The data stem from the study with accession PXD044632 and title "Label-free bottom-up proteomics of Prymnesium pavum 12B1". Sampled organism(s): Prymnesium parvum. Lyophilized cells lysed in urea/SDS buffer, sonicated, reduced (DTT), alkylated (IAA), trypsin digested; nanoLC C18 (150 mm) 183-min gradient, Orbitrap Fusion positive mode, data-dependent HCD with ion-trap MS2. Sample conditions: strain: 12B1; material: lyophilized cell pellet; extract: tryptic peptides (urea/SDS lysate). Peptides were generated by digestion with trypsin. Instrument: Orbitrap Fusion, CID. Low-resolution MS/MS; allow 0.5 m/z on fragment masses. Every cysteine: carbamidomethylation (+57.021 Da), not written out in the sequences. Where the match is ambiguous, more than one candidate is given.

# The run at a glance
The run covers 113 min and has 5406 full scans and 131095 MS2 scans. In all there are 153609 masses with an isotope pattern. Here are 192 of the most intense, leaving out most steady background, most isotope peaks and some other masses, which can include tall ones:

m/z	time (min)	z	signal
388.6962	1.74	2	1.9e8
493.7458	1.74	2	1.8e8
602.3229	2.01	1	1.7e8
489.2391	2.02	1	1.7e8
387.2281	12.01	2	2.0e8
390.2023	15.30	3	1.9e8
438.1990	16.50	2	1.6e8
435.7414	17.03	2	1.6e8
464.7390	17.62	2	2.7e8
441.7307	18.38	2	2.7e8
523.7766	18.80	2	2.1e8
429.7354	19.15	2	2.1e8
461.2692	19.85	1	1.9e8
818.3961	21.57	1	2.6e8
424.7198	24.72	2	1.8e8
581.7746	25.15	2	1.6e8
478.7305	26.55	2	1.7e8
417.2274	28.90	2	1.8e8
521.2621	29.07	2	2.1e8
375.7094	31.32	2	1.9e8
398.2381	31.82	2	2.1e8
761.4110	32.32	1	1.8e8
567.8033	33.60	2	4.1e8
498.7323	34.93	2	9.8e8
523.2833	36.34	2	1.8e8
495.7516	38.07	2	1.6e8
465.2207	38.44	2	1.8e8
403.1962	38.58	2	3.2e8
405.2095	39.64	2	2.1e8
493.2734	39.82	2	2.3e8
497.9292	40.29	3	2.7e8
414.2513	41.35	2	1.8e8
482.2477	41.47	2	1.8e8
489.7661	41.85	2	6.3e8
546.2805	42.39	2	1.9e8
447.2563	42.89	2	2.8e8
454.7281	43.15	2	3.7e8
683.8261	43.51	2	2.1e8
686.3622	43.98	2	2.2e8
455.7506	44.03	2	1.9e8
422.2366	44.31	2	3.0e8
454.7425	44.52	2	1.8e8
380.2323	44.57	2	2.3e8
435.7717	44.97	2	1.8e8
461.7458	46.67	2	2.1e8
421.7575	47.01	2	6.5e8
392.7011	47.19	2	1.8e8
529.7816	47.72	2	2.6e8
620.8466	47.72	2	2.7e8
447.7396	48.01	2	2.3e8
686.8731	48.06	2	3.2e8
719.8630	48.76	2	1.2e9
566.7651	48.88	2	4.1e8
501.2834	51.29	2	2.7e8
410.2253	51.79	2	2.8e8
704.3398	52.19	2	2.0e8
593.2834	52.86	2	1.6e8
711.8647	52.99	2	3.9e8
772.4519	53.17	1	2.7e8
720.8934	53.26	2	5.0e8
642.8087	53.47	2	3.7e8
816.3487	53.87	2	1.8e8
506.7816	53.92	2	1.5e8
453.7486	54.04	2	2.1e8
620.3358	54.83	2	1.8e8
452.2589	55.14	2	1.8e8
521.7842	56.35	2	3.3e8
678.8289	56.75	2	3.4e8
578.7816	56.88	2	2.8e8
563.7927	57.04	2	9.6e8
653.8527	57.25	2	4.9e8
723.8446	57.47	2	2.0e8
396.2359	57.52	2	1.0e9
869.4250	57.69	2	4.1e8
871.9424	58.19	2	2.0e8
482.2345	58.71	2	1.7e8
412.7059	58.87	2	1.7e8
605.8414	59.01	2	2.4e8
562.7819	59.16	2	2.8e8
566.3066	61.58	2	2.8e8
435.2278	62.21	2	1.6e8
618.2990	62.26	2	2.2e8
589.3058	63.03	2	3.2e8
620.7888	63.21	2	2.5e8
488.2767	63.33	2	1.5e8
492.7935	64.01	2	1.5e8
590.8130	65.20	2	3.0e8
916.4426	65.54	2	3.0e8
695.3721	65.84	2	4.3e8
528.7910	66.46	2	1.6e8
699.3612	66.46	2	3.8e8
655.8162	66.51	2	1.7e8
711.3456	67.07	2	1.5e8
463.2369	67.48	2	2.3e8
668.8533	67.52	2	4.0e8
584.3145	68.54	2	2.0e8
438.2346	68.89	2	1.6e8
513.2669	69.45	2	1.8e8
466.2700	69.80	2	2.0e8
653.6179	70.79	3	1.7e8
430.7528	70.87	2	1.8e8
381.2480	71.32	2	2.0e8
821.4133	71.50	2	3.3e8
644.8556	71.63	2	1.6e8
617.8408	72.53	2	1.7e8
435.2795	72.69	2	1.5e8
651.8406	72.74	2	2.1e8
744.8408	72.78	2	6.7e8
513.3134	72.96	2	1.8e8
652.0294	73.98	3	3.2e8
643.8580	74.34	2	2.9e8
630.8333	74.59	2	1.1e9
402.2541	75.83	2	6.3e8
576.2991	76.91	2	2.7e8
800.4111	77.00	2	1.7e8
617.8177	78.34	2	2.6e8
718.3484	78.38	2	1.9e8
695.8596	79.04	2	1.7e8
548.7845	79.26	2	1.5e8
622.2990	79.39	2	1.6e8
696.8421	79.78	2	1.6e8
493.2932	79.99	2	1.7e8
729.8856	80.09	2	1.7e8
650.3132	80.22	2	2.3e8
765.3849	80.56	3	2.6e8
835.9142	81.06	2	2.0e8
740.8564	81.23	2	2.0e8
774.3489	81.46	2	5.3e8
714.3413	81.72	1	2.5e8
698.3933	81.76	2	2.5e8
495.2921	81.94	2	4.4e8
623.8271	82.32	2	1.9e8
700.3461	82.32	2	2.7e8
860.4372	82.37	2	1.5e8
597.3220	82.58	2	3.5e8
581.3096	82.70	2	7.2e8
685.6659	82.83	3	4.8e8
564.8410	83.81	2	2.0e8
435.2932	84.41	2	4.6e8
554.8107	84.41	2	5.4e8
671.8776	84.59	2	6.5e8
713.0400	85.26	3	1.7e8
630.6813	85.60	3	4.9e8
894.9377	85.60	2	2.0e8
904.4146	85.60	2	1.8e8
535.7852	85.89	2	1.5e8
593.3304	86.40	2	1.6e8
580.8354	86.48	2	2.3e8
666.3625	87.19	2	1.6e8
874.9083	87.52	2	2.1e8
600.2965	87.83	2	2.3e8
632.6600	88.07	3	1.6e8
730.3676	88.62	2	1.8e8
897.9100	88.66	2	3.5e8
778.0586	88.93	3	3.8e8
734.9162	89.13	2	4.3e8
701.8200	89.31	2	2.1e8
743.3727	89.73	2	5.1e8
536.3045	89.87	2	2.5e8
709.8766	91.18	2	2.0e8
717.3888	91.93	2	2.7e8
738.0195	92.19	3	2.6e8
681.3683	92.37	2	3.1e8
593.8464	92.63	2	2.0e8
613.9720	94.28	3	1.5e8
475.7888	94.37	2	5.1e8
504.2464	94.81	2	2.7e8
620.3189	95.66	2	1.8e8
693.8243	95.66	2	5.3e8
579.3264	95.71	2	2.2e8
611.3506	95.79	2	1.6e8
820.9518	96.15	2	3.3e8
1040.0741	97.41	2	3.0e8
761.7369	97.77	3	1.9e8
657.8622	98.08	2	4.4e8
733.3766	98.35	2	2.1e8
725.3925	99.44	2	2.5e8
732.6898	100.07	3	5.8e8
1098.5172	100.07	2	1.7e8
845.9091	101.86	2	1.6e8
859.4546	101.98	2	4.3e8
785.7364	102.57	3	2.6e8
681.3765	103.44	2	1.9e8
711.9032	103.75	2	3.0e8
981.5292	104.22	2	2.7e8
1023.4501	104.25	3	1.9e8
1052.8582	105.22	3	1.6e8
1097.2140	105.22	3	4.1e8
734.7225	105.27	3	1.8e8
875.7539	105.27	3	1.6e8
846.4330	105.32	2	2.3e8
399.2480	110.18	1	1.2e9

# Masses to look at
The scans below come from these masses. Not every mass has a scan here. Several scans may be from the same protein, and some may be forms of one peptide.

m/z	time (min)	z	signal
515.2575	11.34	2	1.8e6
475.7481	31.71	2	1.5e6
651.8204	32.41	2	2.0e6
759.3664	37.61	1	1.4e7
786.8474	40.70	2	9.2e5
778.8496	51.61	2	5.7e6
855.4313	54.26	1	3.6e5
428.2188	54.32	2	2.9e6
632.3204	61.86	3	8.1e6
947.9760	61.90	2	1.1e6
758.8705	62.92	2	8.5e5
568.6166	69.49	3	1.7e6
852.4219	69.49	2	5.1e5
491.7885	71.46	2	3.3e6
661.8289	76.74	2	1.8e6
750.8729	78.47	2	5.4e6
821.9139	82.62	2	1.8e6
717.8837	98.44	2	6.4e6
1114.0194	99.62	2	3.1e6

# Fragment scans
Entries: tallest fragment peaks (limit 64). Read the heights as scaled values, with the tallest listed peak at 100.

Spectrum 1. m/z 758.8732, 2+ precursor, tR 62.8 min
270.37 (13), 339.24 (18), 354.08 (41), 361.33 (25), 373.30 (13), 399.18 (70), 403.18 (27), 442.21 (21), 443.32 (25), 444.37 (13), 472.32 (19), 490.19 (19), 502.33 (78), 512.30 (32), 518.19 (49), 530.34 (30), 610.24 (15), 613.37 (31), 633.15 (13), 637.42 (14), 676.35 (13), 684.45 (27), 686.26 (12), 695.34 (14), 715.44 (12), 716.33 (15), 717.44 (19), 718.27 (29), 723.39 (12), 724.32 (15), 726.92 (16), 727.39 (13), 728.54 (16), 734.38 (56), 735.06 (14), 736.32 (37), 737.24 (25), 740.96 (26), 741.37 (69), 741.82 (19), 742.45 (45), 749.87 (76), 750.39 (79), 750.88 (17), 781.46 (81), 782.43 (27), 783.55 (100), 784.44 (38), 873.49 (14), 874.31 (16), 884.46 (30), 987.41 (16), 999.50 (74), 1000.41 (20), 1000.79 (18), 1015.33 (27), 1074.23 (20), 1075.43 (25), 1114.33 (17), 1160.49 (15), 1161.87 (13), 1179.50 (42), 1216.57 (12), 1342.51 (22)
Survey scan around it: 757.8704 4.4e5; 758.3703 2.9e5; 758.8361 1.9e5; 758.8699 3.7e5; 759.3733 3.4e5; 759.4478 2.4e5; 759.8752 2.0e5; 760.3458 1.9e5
Plausible peptides:
1) AGM(ox)EIDTPALNVNR | 0.99
From: Uncharacterized protein (AB1Y20_002845, A0AB34JAB4)
Peaks accounted for: 490.19 [a5]; 502.33 [y4]; 518.19 [b5]; 633.15 [b6]; 686.26 [y6]; 716.33 [b7-18]; 723.39 [y13^2+]; 734.38 [b7]; 749.87 [prec-18^2+]; 783.55 [y7]; 784.44 [y7 M+1]; 884.46 [y8]; 999.50 [y9]; 1000.41 [y9 M+1]; 1015.33 [b10]; 1342.51 [b13]

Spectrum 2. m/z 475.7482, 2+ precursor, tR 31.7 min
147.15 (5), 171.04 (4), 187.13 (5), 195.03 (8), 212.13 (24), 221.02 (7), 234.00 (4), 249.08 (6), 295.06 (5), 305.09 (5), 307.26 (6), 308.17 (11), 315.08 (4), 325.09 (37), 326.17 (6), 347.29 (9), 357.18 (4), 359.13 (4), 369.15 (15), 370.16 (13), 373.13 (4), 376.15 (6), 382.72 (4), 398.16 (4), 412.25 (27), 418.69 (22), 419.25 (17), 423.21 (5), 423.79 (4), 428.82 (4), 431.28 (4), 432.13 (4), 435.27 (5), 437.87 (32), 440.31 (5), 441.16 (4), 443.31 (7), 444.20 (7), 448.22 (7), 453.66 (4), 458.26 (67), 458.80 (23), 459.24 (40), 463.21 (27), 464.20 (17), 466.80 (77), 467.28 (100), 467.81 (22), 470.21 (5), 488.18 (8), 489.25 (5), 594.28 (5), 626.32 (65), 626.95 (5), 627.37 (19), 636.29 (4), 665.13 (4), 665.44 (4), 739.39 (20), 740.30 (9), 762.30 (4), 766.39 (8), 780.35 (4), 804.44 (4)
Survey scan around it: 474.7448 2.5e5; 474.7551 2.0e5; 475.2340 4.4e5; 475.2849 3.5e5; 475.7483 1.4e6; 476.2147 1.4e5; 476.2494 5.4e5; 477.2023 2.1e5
Plausible peptides:
1) NPLYSAASK | 0.99
From: Peptide-methionine (R)-S-oxide reductase (AB1Y20_019148, A0AB34JTM5)
Peaks accounted for: 147.15 [y1]; 195.03 [b2-17]; 212.13 [b2]; 305.09 [y3]; 308.17 [b3-17]; 325.09 [b3]; 359.13 [y4-17]; 376.15 [y4]; 418.69 [y8^2+]; 463.21 [y5]; 466.80 [prec-18^2+]; 470.21 [b4-18]; 488.18 [b4]; 626.32 [y6]; 739.39 [y7]; 740.30 [y7 M+1]; 804.44 [b8]

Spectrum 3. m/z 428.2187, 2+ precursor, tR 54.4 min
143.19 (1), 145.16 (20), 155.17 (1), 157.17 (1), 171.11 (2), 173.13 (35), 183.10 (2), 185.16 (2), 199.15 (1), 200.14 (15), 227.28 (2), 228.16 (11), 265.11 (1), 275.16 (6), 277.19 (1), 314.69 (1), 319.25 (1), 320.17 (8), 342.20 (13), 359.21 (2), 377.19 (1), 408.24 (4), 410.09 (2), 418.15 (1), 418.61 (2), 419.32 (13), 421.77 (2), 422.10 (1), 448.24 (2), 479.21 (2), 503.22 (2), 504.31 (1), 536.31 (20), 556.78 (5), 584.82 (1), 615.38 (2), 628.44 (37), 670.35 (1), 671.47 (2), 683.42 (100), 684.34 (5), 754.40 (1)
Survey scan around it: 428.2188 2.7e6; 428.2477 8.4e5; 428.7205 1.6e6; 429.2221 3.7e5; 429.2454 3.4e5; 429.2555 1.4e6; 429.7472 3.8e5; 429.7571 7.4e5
Plausible peptides:
1) TAFGAFGGK | 0.99
From: Uncharacterized protein (AB1Y20_002845, A0AB34JAB4)
Peaks accounted for: 145.16 [a2]; 173.13 [b2]; 320.17 [b3]; 342.20 [y7^2+]; 408.24 [y4]; 419.32 [prec-18^2+]; 479.21 [y5]; 536.31 [y6]; 683.42 [y7]; 684.34 [y7 M+1]

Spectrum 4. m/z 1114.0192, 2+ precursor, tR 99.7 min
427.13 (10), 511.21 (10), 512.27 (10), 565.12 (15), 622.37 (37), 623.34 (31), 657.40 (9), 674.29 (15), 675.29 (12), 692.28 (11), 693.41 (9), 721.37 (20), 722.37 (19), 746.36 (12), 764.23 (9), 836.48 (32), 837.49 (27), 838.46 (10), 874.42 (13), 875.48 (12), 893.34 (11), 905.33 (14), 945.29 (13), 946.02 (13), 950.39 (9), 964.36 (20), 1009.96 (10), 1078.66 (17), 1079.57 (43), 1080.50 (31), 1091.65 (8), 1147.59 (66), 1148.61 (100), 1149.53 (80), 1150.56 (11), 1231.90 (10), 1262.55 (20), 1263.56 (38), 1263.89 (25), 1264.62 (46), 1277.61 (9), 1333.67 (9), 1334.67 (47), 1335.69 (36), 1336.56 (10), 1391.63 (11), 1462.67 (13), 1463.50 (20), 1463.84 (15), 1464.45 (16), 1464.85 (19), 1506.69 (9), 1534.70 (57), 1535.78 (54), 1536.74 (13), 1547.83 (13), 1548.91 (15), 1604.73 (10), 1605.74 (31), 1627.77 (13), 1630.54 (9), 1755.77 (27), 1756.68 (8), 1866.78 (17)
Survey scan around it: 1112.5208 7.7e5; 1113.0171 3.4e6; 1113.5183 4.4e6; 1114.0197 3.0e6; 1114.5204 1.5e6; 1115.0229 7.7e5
Plausible peptides: no peptide assigned

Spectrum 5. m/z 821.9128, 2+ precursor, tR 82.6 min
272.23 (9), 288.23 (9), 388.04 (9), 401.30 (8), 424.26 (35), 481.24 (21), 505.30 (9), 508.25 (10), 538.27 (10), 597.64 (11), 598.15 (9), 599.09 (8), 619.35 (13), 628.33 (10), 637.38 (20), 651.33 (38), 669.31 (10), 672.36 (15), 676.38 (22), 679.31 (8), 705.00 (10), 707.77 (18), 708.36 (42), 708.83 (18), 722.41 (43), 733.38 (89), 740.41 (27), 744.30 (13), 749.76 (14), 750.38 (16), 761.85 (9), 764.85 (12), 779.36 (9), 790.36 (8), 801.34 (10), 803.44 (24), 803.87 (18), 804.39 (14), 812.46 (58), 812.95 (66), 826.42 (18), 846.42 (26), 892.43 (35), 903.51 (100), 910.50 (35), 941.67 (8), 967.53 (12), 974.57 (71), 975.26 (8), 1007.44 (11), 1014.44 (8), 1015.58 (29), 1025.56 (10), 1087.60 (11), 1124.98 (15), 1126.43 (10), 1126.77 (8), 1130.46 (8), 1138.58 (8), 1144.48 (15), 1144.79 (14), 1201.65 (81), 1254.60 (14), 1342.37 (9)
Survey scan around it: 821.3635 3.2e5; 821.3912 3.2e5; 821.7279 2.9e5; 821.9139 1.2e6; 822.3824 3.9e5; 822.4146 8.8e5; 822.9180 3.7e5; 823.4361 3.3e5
Plausible peptides:
1) GGGGGGVGGLAGLGGGGGFGPK | 0.99
From: Uncharacterized protein (AB1Y20_010063, A0AB34K7U1)
Peaks accounted for: 424.26 [b7-18]; 481.24 [b8-18]; 505.30 [y5]; 538.27 [b9-18]; 619.35 [y7]; 651.33 [b10-18]; 669.31 [b10]; 676.38 [y8]; 679.31 [y17^2+]; 708.36 [y18^2+]; 722.41 [b11-18]; 733.38 [y9]; 740.41 [b11]; 764.85 [y20^2+]; 779.36 [b12-18]; 812.95 [prec-18^2+]; 846.42 [y10]; 892.43 [b13-18]; 903.51 [y11]; 910.50 [b13]; 967.53 [b14]; 974.57 [y12]; 1087.60 [y13]; 1138.58 [b17]; 1144.79 [y14]; 1201.65 [y15]

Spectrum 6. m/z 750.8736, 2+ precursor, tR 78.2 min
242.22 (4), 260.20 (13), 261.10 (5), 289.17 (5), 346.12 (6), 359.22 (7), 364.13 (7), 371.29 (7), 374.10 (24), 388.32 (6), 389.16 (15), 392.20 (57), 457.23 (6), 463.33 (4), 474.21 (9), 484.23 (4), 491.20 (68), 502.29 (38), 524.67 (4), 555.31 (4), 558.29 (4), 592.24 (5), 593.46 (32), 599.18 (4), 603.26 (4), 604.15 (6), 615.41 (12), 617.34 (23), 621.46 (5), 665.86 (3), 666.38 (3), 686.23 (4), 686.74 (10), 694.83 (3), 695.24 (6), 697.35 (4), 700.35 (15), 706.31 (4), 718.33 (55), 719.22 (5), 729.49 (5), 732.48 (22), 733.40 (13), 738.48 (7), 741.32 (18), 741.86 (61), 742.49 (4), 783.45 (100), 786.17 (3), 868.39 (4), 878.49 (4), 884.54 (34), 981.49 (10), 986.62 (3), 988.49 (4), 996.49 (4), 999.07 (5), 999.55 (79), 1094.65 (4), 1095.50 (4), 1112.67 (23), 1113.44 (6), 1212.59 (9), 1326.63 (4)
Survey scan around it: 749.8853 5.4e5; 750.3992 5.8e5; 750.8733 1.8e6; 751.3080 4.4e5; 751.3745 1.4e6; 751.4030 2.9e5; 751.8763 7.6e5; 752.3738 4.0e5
Against scan 1, this peptide measures about 16.00 Da lighter. Recurring here: scan 1's y7, y8 and y9. Moved by the same mass: scan 1's b6 to 617.34, b7 to 718.33, b13 to 1326.63.
Plausible peptides:
1) AGMEIDTPALNVNR | 0.99
From: Uncharacterized protein (AB1Y20_002845, A0AB34JAB4)
Peaks accounted for: 242.22 [b3-18]; 260.20 [b3]; 289.17 [y2]; 388.32 [y3]; 389.16 [b4]; 392.20 [y7^2+]; 474.21 [a5]; 502.29 [y4 or b5]; 615.41 [y5]; 617.34 [b6]; 621.46 [y11^2+]; 686.74 [y12^2+]; 700.35 [b7-18]; 718.33 [b7]; 719.22 [b7 M+1]; 741.86 [prec-18^2+]; 783.45 [y7]; 868.39 [b9-18]; 884.54 [y8]; 981.49 [b10-18]; 999.55 [y9]; 1094.65 [y10-18]; 1112.67 [y10]; 1212.59 [b12]; 1326.63 [b13]

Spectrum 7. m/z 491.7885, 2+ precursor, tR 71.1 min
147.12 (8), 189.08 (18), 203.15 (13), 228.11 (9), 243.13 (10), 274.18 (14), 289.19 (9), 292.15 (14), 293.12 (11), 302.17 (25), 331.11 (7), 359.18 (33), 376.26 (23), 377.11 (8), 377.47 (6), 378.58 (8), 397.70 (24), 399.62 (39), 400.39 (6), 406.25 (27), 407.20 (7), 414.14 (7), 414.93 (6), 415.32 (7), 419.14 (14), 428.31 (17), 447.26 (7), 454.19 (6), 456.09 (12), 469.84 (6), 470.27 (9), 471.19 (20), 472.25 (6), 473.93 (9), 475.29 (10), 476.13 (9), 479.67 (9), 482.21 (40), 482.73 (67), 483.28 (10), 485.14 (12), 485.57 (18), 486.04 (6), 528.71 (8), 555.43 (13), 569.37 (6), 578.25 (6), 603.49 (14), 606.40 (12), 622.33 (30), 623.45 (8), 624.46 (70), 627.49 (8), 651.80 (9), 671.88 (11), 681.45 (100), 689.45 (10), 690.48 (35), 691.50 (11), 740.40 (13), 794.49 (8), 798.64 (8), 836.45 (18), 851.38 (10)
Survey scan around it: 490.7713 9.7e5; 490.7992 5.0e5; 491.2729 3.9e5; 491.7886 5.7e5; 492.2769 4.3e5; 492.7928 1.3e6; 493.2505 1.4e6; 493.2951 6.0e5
Plausible peptides:
1) MGIGPVPAIK | 0.99
From: Uncharacterized protein (AB1Y20_002845, A0AB34JAB4)
Peaks accounted for: 147.12 [y1]; 189.08 [b2]; 274.18 [a3]; 302.17 [b3]; 359.18 [b4]; 428.31 [y4]; 456.09 [b5]; 482.73 [prec-18^2+]; 555.43 [b6]; 624.46 [y6]; 681.45 [y7]; 794.49 [y8]; 836.45 [b9]

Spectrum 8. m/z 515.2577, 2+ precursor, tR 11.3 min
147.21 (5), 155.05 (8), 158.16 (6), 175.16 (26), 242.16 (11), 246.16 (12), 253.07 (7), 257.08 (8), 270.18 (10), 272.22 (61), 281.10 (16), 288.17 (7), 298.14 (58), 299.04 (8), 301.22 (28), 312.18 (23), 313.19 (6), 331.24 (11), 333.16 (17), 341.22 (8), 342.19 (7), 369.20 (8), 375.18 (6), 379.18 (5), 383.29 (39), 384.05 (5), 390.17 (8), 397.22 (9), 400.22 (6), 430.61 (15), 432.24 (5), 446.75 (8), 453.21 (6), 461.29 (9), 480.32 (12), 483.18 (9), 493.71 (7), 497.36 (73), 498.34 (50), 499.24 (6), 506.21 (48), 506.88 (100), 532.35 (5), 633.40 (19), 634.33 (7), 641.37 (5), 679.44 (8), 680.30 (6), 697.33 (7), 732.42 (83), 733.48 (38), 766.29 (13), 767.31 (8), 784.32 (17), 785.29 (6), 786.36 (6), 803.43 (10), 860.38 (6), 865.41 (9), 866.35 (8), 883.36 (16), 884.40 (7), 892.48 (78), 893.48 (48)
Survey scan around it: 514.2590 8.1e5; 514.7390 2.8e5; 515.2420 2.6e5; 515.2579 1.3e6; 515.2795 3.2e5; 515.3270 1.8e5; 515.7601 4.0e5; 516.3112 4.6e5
Plausible peptides:
1) HCVNSVSVK | 0.99
From: Peptide-methionine (R)-S-oxide reductase (AB1Y20_019148, A0AB34JTM5)
Peaks accounted for: 147.21 [y1]; 246.16 [y2]; 270.18 [a2]; 281.10 [b2-17]; 298.14 [b2]; 333.16 [y3]; 369.20 [a3]; 379.18 [b3-18]; 397.22 [b3]; 432.24 [y4]; 446.75 [y8^2+]; 483.18 [a4]; 506.21 [prec-18^2+]; 633.40 [y6]; 634.33 [y6 M+1]; 697.33 [b6]; 732.42 [y7]; 733.48 [y7 M+1]; 766.29 [b7-18]; 784.32 [b7]; 785.29 [b7 M+1]; 865.41 [b8-18]; 883.36 [b8]; 884.40 [b8 M+1]; 892.48 [y8]; 893.48 [y8 M+1]

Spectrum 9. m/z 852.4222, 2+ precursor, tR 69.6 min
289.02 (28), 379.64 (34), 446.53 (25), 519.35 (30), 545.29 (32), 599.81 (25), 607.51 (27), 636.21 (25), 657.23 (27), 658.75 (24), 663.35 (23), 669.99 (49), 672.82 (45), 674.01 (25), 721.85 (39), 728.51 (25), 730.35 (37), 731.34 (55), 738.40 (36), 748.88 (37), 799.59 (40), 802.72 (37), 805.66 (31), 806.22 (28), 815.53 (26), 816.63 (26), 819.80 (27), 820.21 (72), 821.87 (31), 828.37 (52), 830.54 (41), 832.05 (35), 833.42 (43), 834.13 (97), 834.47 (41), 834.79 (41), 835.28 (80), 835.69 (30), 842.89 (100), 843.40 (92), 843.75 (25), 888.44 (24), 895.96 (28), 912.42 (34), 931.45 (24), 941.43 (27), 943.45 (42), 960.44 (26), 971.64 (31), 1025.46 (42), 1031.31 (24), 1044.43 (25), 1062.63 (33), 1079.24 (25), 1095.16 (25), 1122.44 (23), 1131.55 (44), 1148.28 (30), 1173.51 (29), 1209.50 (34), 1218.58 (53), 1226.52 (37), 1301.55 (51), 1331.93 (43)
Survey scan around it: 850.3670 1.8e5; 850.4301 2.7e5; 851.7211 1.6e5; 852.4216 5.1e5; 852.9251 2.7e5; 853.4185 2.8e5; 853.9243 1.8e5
Plausible peptides:
1) LMQLSSTDLCVHATK | 0.99
From: Uncharacterized protein (AB1Y20_002845, A0AB34JAB4)
Peaks accounted for: 545.29 [a5]; 730.35 [y13^2+]; 828.37 [y7]; 843.40 [prec-18^2+]; 943.45 [y8]; 1044.43 [y9]; 1131.55 [y10]; 1218.58 [y11]

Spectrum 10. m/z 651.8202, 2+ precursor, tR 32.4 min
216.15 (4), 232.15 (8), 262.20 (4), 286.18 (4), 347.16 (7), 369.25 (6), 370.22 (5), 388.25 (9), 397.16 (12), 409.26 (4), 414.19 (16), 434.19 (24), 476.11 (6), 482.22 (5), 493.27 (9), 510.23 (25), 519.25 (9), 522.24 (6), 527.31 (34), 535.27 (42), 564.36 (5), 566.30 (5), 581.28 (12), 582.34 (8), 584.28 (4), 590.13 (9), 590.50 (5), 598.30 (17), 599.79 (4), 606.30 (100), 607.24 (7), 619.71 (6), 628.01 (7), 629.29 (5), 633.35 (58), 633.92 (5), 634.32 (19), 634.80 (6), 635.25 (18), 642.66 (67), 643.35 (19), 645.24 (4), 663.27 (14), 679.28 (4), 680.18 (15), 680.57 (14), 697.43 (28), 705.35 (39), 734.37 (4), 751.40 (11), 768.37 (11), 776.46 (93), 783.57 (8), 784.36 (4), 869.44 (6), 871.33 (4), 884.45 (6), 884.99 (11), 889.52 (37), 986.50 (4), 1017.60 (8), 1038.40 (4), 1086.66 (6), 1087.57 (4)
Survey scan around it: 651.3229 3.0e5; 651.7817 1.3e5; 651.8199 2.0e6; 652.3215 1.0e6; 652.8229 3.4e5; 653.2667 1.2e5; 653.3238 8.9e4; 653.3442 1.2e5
Plausible peptides:
1) NGNQIAVATSDGR | 0.99
From: Uncharacterized protein (AB1Y20_010063, A0AB34K7U1)
Peaks accounted for: 232.15 [y2]; 286.18 [b3]; 347.16 [y3]; 397.16 [b4-17]; 414.19 [b4]; 434.19 [y4]; 510.23 [b5-17]; 527.31 [b5]; 535.27 [y5]; 566.30 [y11^2+]; 581.28 [b6-17]; 598.30 [b6]; 606.30 [y6]; 607.24 [y6 M+1]; 642.66 [prec-18^2+]; 679.28 [b7-18]; 697.43 [b7]; 705.35 [y7]; 751.40 [b8-17]; 768.37 [b8]; 776.46 [y8]; 869.44 [b9]; 889.52 [y9]; 1017.60 [y10]

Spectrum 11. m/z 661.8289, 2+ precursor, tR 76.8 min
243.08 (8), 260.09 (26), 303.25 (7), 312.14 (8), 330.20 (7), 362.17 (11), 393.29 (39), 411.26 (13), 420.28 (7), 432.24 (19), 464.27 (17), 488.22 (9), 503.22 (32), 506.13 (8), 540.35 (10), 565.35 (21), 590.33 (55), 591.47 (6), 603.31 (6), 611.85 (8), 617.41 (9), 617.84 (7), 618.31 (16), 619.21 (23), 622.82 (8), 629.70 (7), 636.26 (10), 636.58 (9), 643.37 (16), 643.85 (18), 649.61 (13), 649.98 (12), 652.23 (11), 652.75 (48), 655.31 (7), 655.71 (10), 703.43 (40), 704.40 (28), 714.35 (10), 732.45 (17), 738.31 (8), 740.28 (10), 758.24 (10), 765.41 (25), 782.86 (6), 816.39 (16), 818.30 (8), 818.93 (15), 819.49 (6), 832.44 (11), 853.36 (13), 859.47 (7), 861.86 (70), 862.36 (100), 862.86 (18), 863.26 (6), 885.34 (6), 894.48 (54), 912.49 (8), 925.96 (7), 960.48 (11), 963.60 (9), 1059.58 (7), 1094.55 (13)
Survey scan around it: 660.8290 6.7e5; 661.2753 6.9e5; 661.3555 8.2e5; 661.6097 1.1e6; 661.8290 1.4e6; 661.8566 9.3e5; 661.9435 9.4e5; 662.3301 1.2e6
Plausible peptides:
1) EVTVEEATAFAR | 0.99
From: Uncharacterized protein (AB1Y20_018665, A0AB34JQK9)
Peaks accounted for: 312.14 [b3-18]; 330.20 [b3]; 393.29 [y3]; 411.26 [b4-18]; 464.27 [y4]; 540.35 [b5-18]; 565.35 [y5]; 618.31 [y6-18]; 636.26 [y6]; 652.75 [prec-18^2+]; 740.28 [b7-18]; 758.24 [b7]; 765.41 [y7]; 859.47 [b8]; 894.48 [y8]; 912.49 [b9-18]; 1059.58 [b10-18]; 1094.55 [y10]

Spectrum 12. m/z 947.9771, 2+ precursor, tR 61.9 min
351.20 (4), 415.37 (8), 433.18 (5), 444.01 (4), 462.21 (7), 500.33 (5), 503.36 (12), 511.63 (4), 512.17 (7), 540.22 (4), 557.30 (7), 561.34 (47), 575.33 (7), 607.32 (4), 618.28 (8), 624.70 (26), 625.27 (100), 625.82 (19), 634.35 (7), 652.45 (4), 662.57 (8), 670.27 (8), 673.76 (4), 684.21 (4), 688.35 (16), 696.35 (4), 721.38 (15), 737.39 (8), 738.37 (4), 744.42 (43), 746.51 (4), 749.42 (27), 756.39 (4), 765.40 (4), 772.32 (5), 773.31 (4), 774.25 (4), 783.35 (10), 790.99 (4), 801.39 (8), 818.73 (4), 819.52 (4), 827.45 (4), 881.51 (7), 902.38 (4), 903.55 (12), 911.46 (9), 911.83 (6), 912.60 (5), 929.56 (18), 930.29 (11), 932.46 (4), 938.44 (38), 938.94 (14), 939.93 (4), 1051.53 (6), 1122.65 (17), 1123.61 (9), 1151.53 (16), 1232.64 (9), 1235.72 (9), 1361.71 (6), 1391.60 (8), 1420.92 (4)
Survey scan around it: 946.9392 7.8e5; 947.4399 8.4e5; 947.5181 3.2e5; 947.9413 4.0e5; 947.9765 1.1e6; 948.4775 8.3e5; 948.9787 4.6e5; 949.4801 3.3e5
Plausible peptides:
1) TNVCGGAIALGHPLGASGSR | 0.99
From: Uncharacterized protein (AB1Y20_002845, A0AB34JAB4)
Peaks accounted for: 561.34 [a6 or y12^2+]; 618.28 [y13^2+]; 625.27 [b13^2+]; 744.42 [y8]; 756.39 [b8-17]; 790.99 [y17^2+]; 827.45 [b9-17]; 881.51 [y9]; 929.56 [a10]; 938.44 [y10]; 938.94 [prec-18^2+]; 1051.53 [y11]; 1122.65 [y12]; 1123.61 [y12 M+1]; 1151.53 [b12]; 1235.72 [y13]; 1361.71 [b14]; 1420.92 [y16]

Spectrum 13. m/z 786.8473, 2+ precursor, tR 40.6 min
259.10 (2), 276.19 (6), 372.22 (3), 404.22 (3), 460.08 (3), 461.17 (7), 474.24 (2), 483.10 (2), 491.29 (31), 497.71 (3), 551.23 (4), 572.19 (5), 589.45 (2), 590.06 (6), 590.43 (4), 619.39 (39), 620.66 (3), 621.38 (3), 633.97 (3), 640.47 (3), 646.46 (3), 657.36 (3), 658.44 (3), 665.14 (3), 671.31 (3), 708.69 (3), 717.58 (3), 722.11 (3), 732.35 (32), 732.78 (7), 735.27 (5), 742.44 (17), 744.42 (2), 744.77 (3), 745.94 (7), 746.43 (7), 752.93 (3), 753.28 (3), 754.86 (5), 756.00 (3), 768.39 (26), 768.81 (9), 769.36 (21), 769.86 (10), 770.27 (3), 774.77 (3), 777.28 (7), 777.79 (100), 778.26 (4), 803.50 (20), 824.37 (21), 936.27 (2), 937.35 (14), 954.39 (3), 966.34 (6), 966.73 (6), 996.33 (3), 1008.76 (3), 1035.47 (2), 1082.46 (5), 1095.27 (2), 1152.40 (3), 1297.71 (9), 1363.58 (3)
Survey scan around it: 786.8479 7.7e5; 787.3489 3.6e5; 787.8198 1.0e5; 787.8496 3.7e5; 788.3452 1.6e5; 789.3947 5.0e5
Plausible peptides:
1) QM(ox)SDEYALQSQTR | 0.99
From: Uncharacterized protein (AB1Y20_002845, A0AB34JAB4)
Peaks accounted for: 404.22 [y3]; 460.08 [b4-18]; 461.17 [b4-17]; 474.24 [y4-17]; 491.29 [y4]; 619.39 [y5]; 732.35 [y6]; 742.44 [a6]; 753.28 [b6-17]; 777.79 [prec-18^2+]; 803.50 [y7]; 824.37 [b7-17]; 937.35 [b8-17]; 954.39 [b8]; 1082.46 [b9]; 1297.71 [y11 or b11]

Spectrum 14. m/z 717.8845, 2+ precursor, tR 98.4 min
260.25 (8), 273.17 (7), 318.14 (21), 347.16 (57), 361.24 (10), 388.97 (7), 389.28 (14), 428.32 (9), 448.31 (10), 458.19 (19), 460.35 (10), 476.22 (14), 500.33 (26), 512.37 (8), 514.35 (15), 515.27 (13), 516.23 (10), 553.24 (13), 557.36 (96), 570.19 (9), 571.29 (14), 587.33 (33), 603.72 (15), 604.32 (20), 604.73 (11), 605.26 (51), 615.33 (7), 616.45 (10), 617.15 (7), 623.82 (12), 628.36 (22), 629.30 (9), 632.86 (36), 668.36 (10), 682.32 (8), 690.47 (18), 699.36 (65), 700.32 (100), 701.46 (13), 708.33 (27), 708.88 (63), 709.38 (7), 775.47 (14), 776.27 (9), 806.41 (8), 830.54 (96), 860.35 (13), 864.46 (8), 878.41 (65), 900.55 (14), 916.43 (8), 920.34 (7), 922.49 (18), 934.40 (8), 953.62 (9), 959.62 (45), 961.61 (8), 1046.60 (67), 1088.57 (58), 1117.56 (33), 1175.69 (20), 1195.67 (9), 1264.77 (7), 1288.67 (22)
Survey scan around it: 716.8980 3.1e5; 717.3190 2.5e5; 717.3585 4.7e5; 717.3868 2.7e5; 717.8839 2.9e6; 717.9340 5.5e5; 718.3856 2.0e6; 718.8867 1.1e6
Plausible peptides:
1) GIFASEICPISLK | 0.99
From: Uncharacterized protein (AB1Y20_002845, A0AB34JAB4)
Peaks accounted for: 260.25 [y2]; 318.14 [b3]; 347.16 [y3]; 361.24 [a4]; 389.28 [b4]; 448.31 [a5]; 458.19 [b5-18]; 460.35 [y4]; 476.22 [b5]; 557.36 [y5]; 587.33 [b6-18]; 605.26 [b6]; 632.86 [y11^2+]; 700.32 [b7-18 or y6-17]; 708.88 [prec-18^2+]; 830.54 [y7]; 860.35 [b8-18]; 878.41 [b8]; 959.62 [y8]; 1046.60 [y9]; 1088.57 [b10]; 1117.56 [y10]; 1175.69 [b11]; 1264.77 [y11]; 1288.67 [b12]

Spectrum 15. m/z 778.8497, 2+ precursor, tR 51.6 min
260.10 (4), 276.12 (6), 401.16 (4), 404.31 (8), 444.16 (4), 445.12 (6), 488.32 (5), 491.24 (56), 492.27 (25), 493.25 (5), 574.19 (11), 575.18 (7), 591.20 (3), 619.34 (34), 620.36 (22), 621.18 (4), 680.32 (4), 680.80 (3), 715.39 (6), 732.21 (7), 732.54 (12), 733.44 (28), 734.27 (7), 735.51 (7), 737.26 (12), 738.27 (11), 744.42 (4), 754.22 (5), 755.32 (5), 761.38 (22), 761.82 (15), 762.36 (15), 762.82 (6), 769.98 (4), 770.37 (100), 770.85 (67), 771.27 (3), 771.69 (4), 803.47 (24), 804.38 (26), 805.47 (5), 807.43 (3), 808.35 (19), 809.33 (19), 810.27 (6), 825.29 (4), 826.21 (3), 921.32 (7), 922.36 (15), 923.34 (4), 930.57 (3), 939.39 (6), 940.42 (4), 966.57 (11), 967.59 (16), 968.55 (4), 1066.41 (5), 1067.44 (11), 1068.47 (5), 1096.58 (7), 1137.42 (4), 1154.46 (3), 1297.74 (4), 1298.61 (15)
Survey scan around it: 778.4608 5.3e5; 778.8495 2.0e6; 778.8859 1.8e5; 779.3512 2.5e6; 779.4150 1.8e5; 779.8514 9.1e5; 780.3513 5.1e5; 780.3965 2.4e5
Relative to scan 13, this peptide measures about 16.00 Da lighter. Shared peaks include that scan's y3, y4, y5, y6 and y7. Moved by the same mass: scan 13's b9 to 1066.41.
Plausible peptides:
1) QMSDEYALQSQTR | 0.99
From: Uncharacterized protein (AB1Y20_002845, A0AB34JAB4)
Peaks accounted for: 260.10 [b2]; 276.12 [y2]; 404.31 [y3]; 444.16 [b4-18]; 445.12 [b4-17]; 491.24 [y4]; 574.19 [b5-17]; 591.20 [b5]; 619.34 [y5]; 732.54 [y6]; 737.26 [b6-17]; 754.22 [b6]; 769.98 [prec-18^2+]; 803.47 [y7]; 807.43 [b7-18]; 808.35 [b7-17]; 825.29 [b7]; 921.32 [b8-17]; 966.57 [y8]; 1066.41 [b9]; 1297.74 [y11]

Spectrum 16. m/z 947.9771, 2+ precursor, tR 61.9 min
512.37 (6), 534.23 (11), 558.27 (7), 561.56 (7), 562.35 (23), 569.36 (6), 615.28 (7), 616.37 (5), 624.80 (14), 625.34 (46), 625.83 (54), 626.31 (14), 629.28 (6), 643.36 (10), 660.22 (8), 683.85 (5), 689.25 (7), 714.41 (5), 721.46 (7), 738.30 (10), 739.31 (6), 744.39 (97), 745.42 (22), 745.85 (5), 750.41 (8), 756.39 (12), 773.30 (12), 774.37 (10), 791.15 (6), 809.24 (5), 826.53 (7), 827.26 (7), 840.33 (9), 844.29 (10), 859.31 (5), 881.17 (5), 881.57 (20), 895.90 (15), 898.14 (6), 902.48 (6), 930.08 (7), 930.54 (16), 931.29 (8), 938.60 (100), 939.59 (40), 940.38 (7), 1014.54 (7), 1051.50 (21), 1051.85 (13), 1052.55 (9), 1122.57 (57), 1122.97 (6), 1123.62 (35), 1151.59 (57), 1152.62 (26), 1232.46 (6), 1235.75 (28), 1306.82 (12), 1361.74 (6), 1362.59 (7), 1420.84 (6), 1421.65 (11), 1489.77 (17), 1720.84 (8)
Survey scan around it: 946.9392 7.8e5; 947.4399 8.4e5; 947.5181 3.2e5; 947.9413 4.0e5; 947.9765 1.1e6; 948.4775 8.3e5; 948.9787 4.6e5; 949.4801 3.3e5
The same precursor as scan 12 and at about the same time. Recurring here: that scan's y8, y9, y10, y11, y12, y13, y16 and y17^2+.
Plausible peptides:
1) TNVCGGAIALGHPLGASGSR | 0.99
From: Uncharacterized protein (AB1Y20_002845, A0AB34JAB4)
Peaks accounted for: 534.23 [y6]; 624.80 [b13^2+]; 629.28 [y7-18]; 643.36 [b7-17]; 660.22 [b7]; 744.39 [y8]; 756.39 [b8-17]; 773.30 [b8]; 791.15 [y17^2+]; 826.53 [b9-18]; 827.26 [b9-17]; 840.33 [y18^2+]; 844.29 [b9]; 881.57 [y9]; 938.60 [y10]; 939.59 [y10 M+1]; 1014.54 [b11]; 1051.50 [y11]; 1122.57 [y12]; 1151.59 [b12]; 1152.62 [b12 M+1]; 1235.75 [y13]; 1306.82 [y14]; 1361.74 [b14]; 1420.84 [y16]; 1489.77 [b16]; 1720.84 [b19]

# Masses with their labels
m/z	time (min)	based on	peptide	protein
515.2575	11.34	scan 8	HCVNSVSVK	Peptide-methionine (R)-S-oxide reductase (A0AB34JTM5)
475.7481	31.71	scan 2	NPLYSAASK	Peptide-methionine (R)-S-oxide reductase (A0AB34JTM5)
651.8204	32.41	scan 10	NGNQIAVATSDGR	Uncharacterized protein (A0AB34K7U1)
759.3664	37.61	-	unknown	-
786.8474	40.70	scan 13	QM(ox)SDEYALQSQTR	Uncharacterized protein (A0AB34JAB4)
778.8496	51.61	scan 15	QMSDEYALQSQTR	Uncharacterized protein (A0AB34JAB4)
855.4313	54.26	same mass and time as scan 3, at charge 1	TAFGAFGGK	Uncharacterized protein (A0AB34JAB4)
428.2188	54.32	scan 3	TAFGAFGGK	Uncharacterized protein (A0AB34JAB4)
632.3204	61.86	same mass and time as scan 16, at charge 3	TNVCGGAIALGHPLGASGSR	Uncharacterized protein (A0AB34JAB4)
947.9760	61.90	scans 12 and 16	TNVCGGAIALGHPLGASGSR	Uncharacterized protein (A0AB34JAB4)
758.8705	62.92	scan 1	AGM(ox)EIDTPALNVNR	Uncharacterized protein (A0AB34JAB4)
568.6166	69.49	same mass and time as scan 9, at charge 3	LMQLSSTDLCVHATK	Uncharacterized protein (A0AB34JAB4)
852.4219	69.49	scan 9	LMQLSSTDLCVHATK	Uncharacterized protein (A0AB34JAB4)
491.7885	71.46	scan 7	MGIGPVPAIK	Uncharacterized protein (A0AB34JAB4)
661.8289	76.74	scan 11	EVTVEEATAFAR	Uncharacterized protein (A0AB34JQK9)
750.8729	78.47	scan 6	AGMEIDTPALNVNR	Uncharacterized protein (A0AB34JAB4)
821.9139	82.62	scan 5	GGGGGGVGGLAGLGGGGGFGPK	Uncharacterized protein (A0AB34K7U1)
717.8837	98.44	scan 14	GIFASEICPISLK	Uncharacterized protein (A0AB34JAB4)
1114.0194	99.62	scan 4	unknown	-

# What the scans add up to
- Scans 1, 3, 6, 7, 9, 12, 13, 14, 15 and 16: 7 peptides of Uncharacterized protein (AB1Y20_002845, A0AB34JAB4). These scans cover residues 13-36, 75-88, 177-189, 197-209, 291-300 and 340-359 of its 395 residues.
- Scans 2 and 8: 2 peptides of Peptide-methionine (R)-S-oxide reductase (AB1Y20_019148, A0AB34JTM5). These scans cover residues 51-59 and 115-123 of its 140 residues.
- Scans 5 and 10: 2 peptides of Uncharacterized protein (AB1Y20_010063, A0AB34K7U1). These scans cover residues 292-304 and 509-530 of its 572 residues.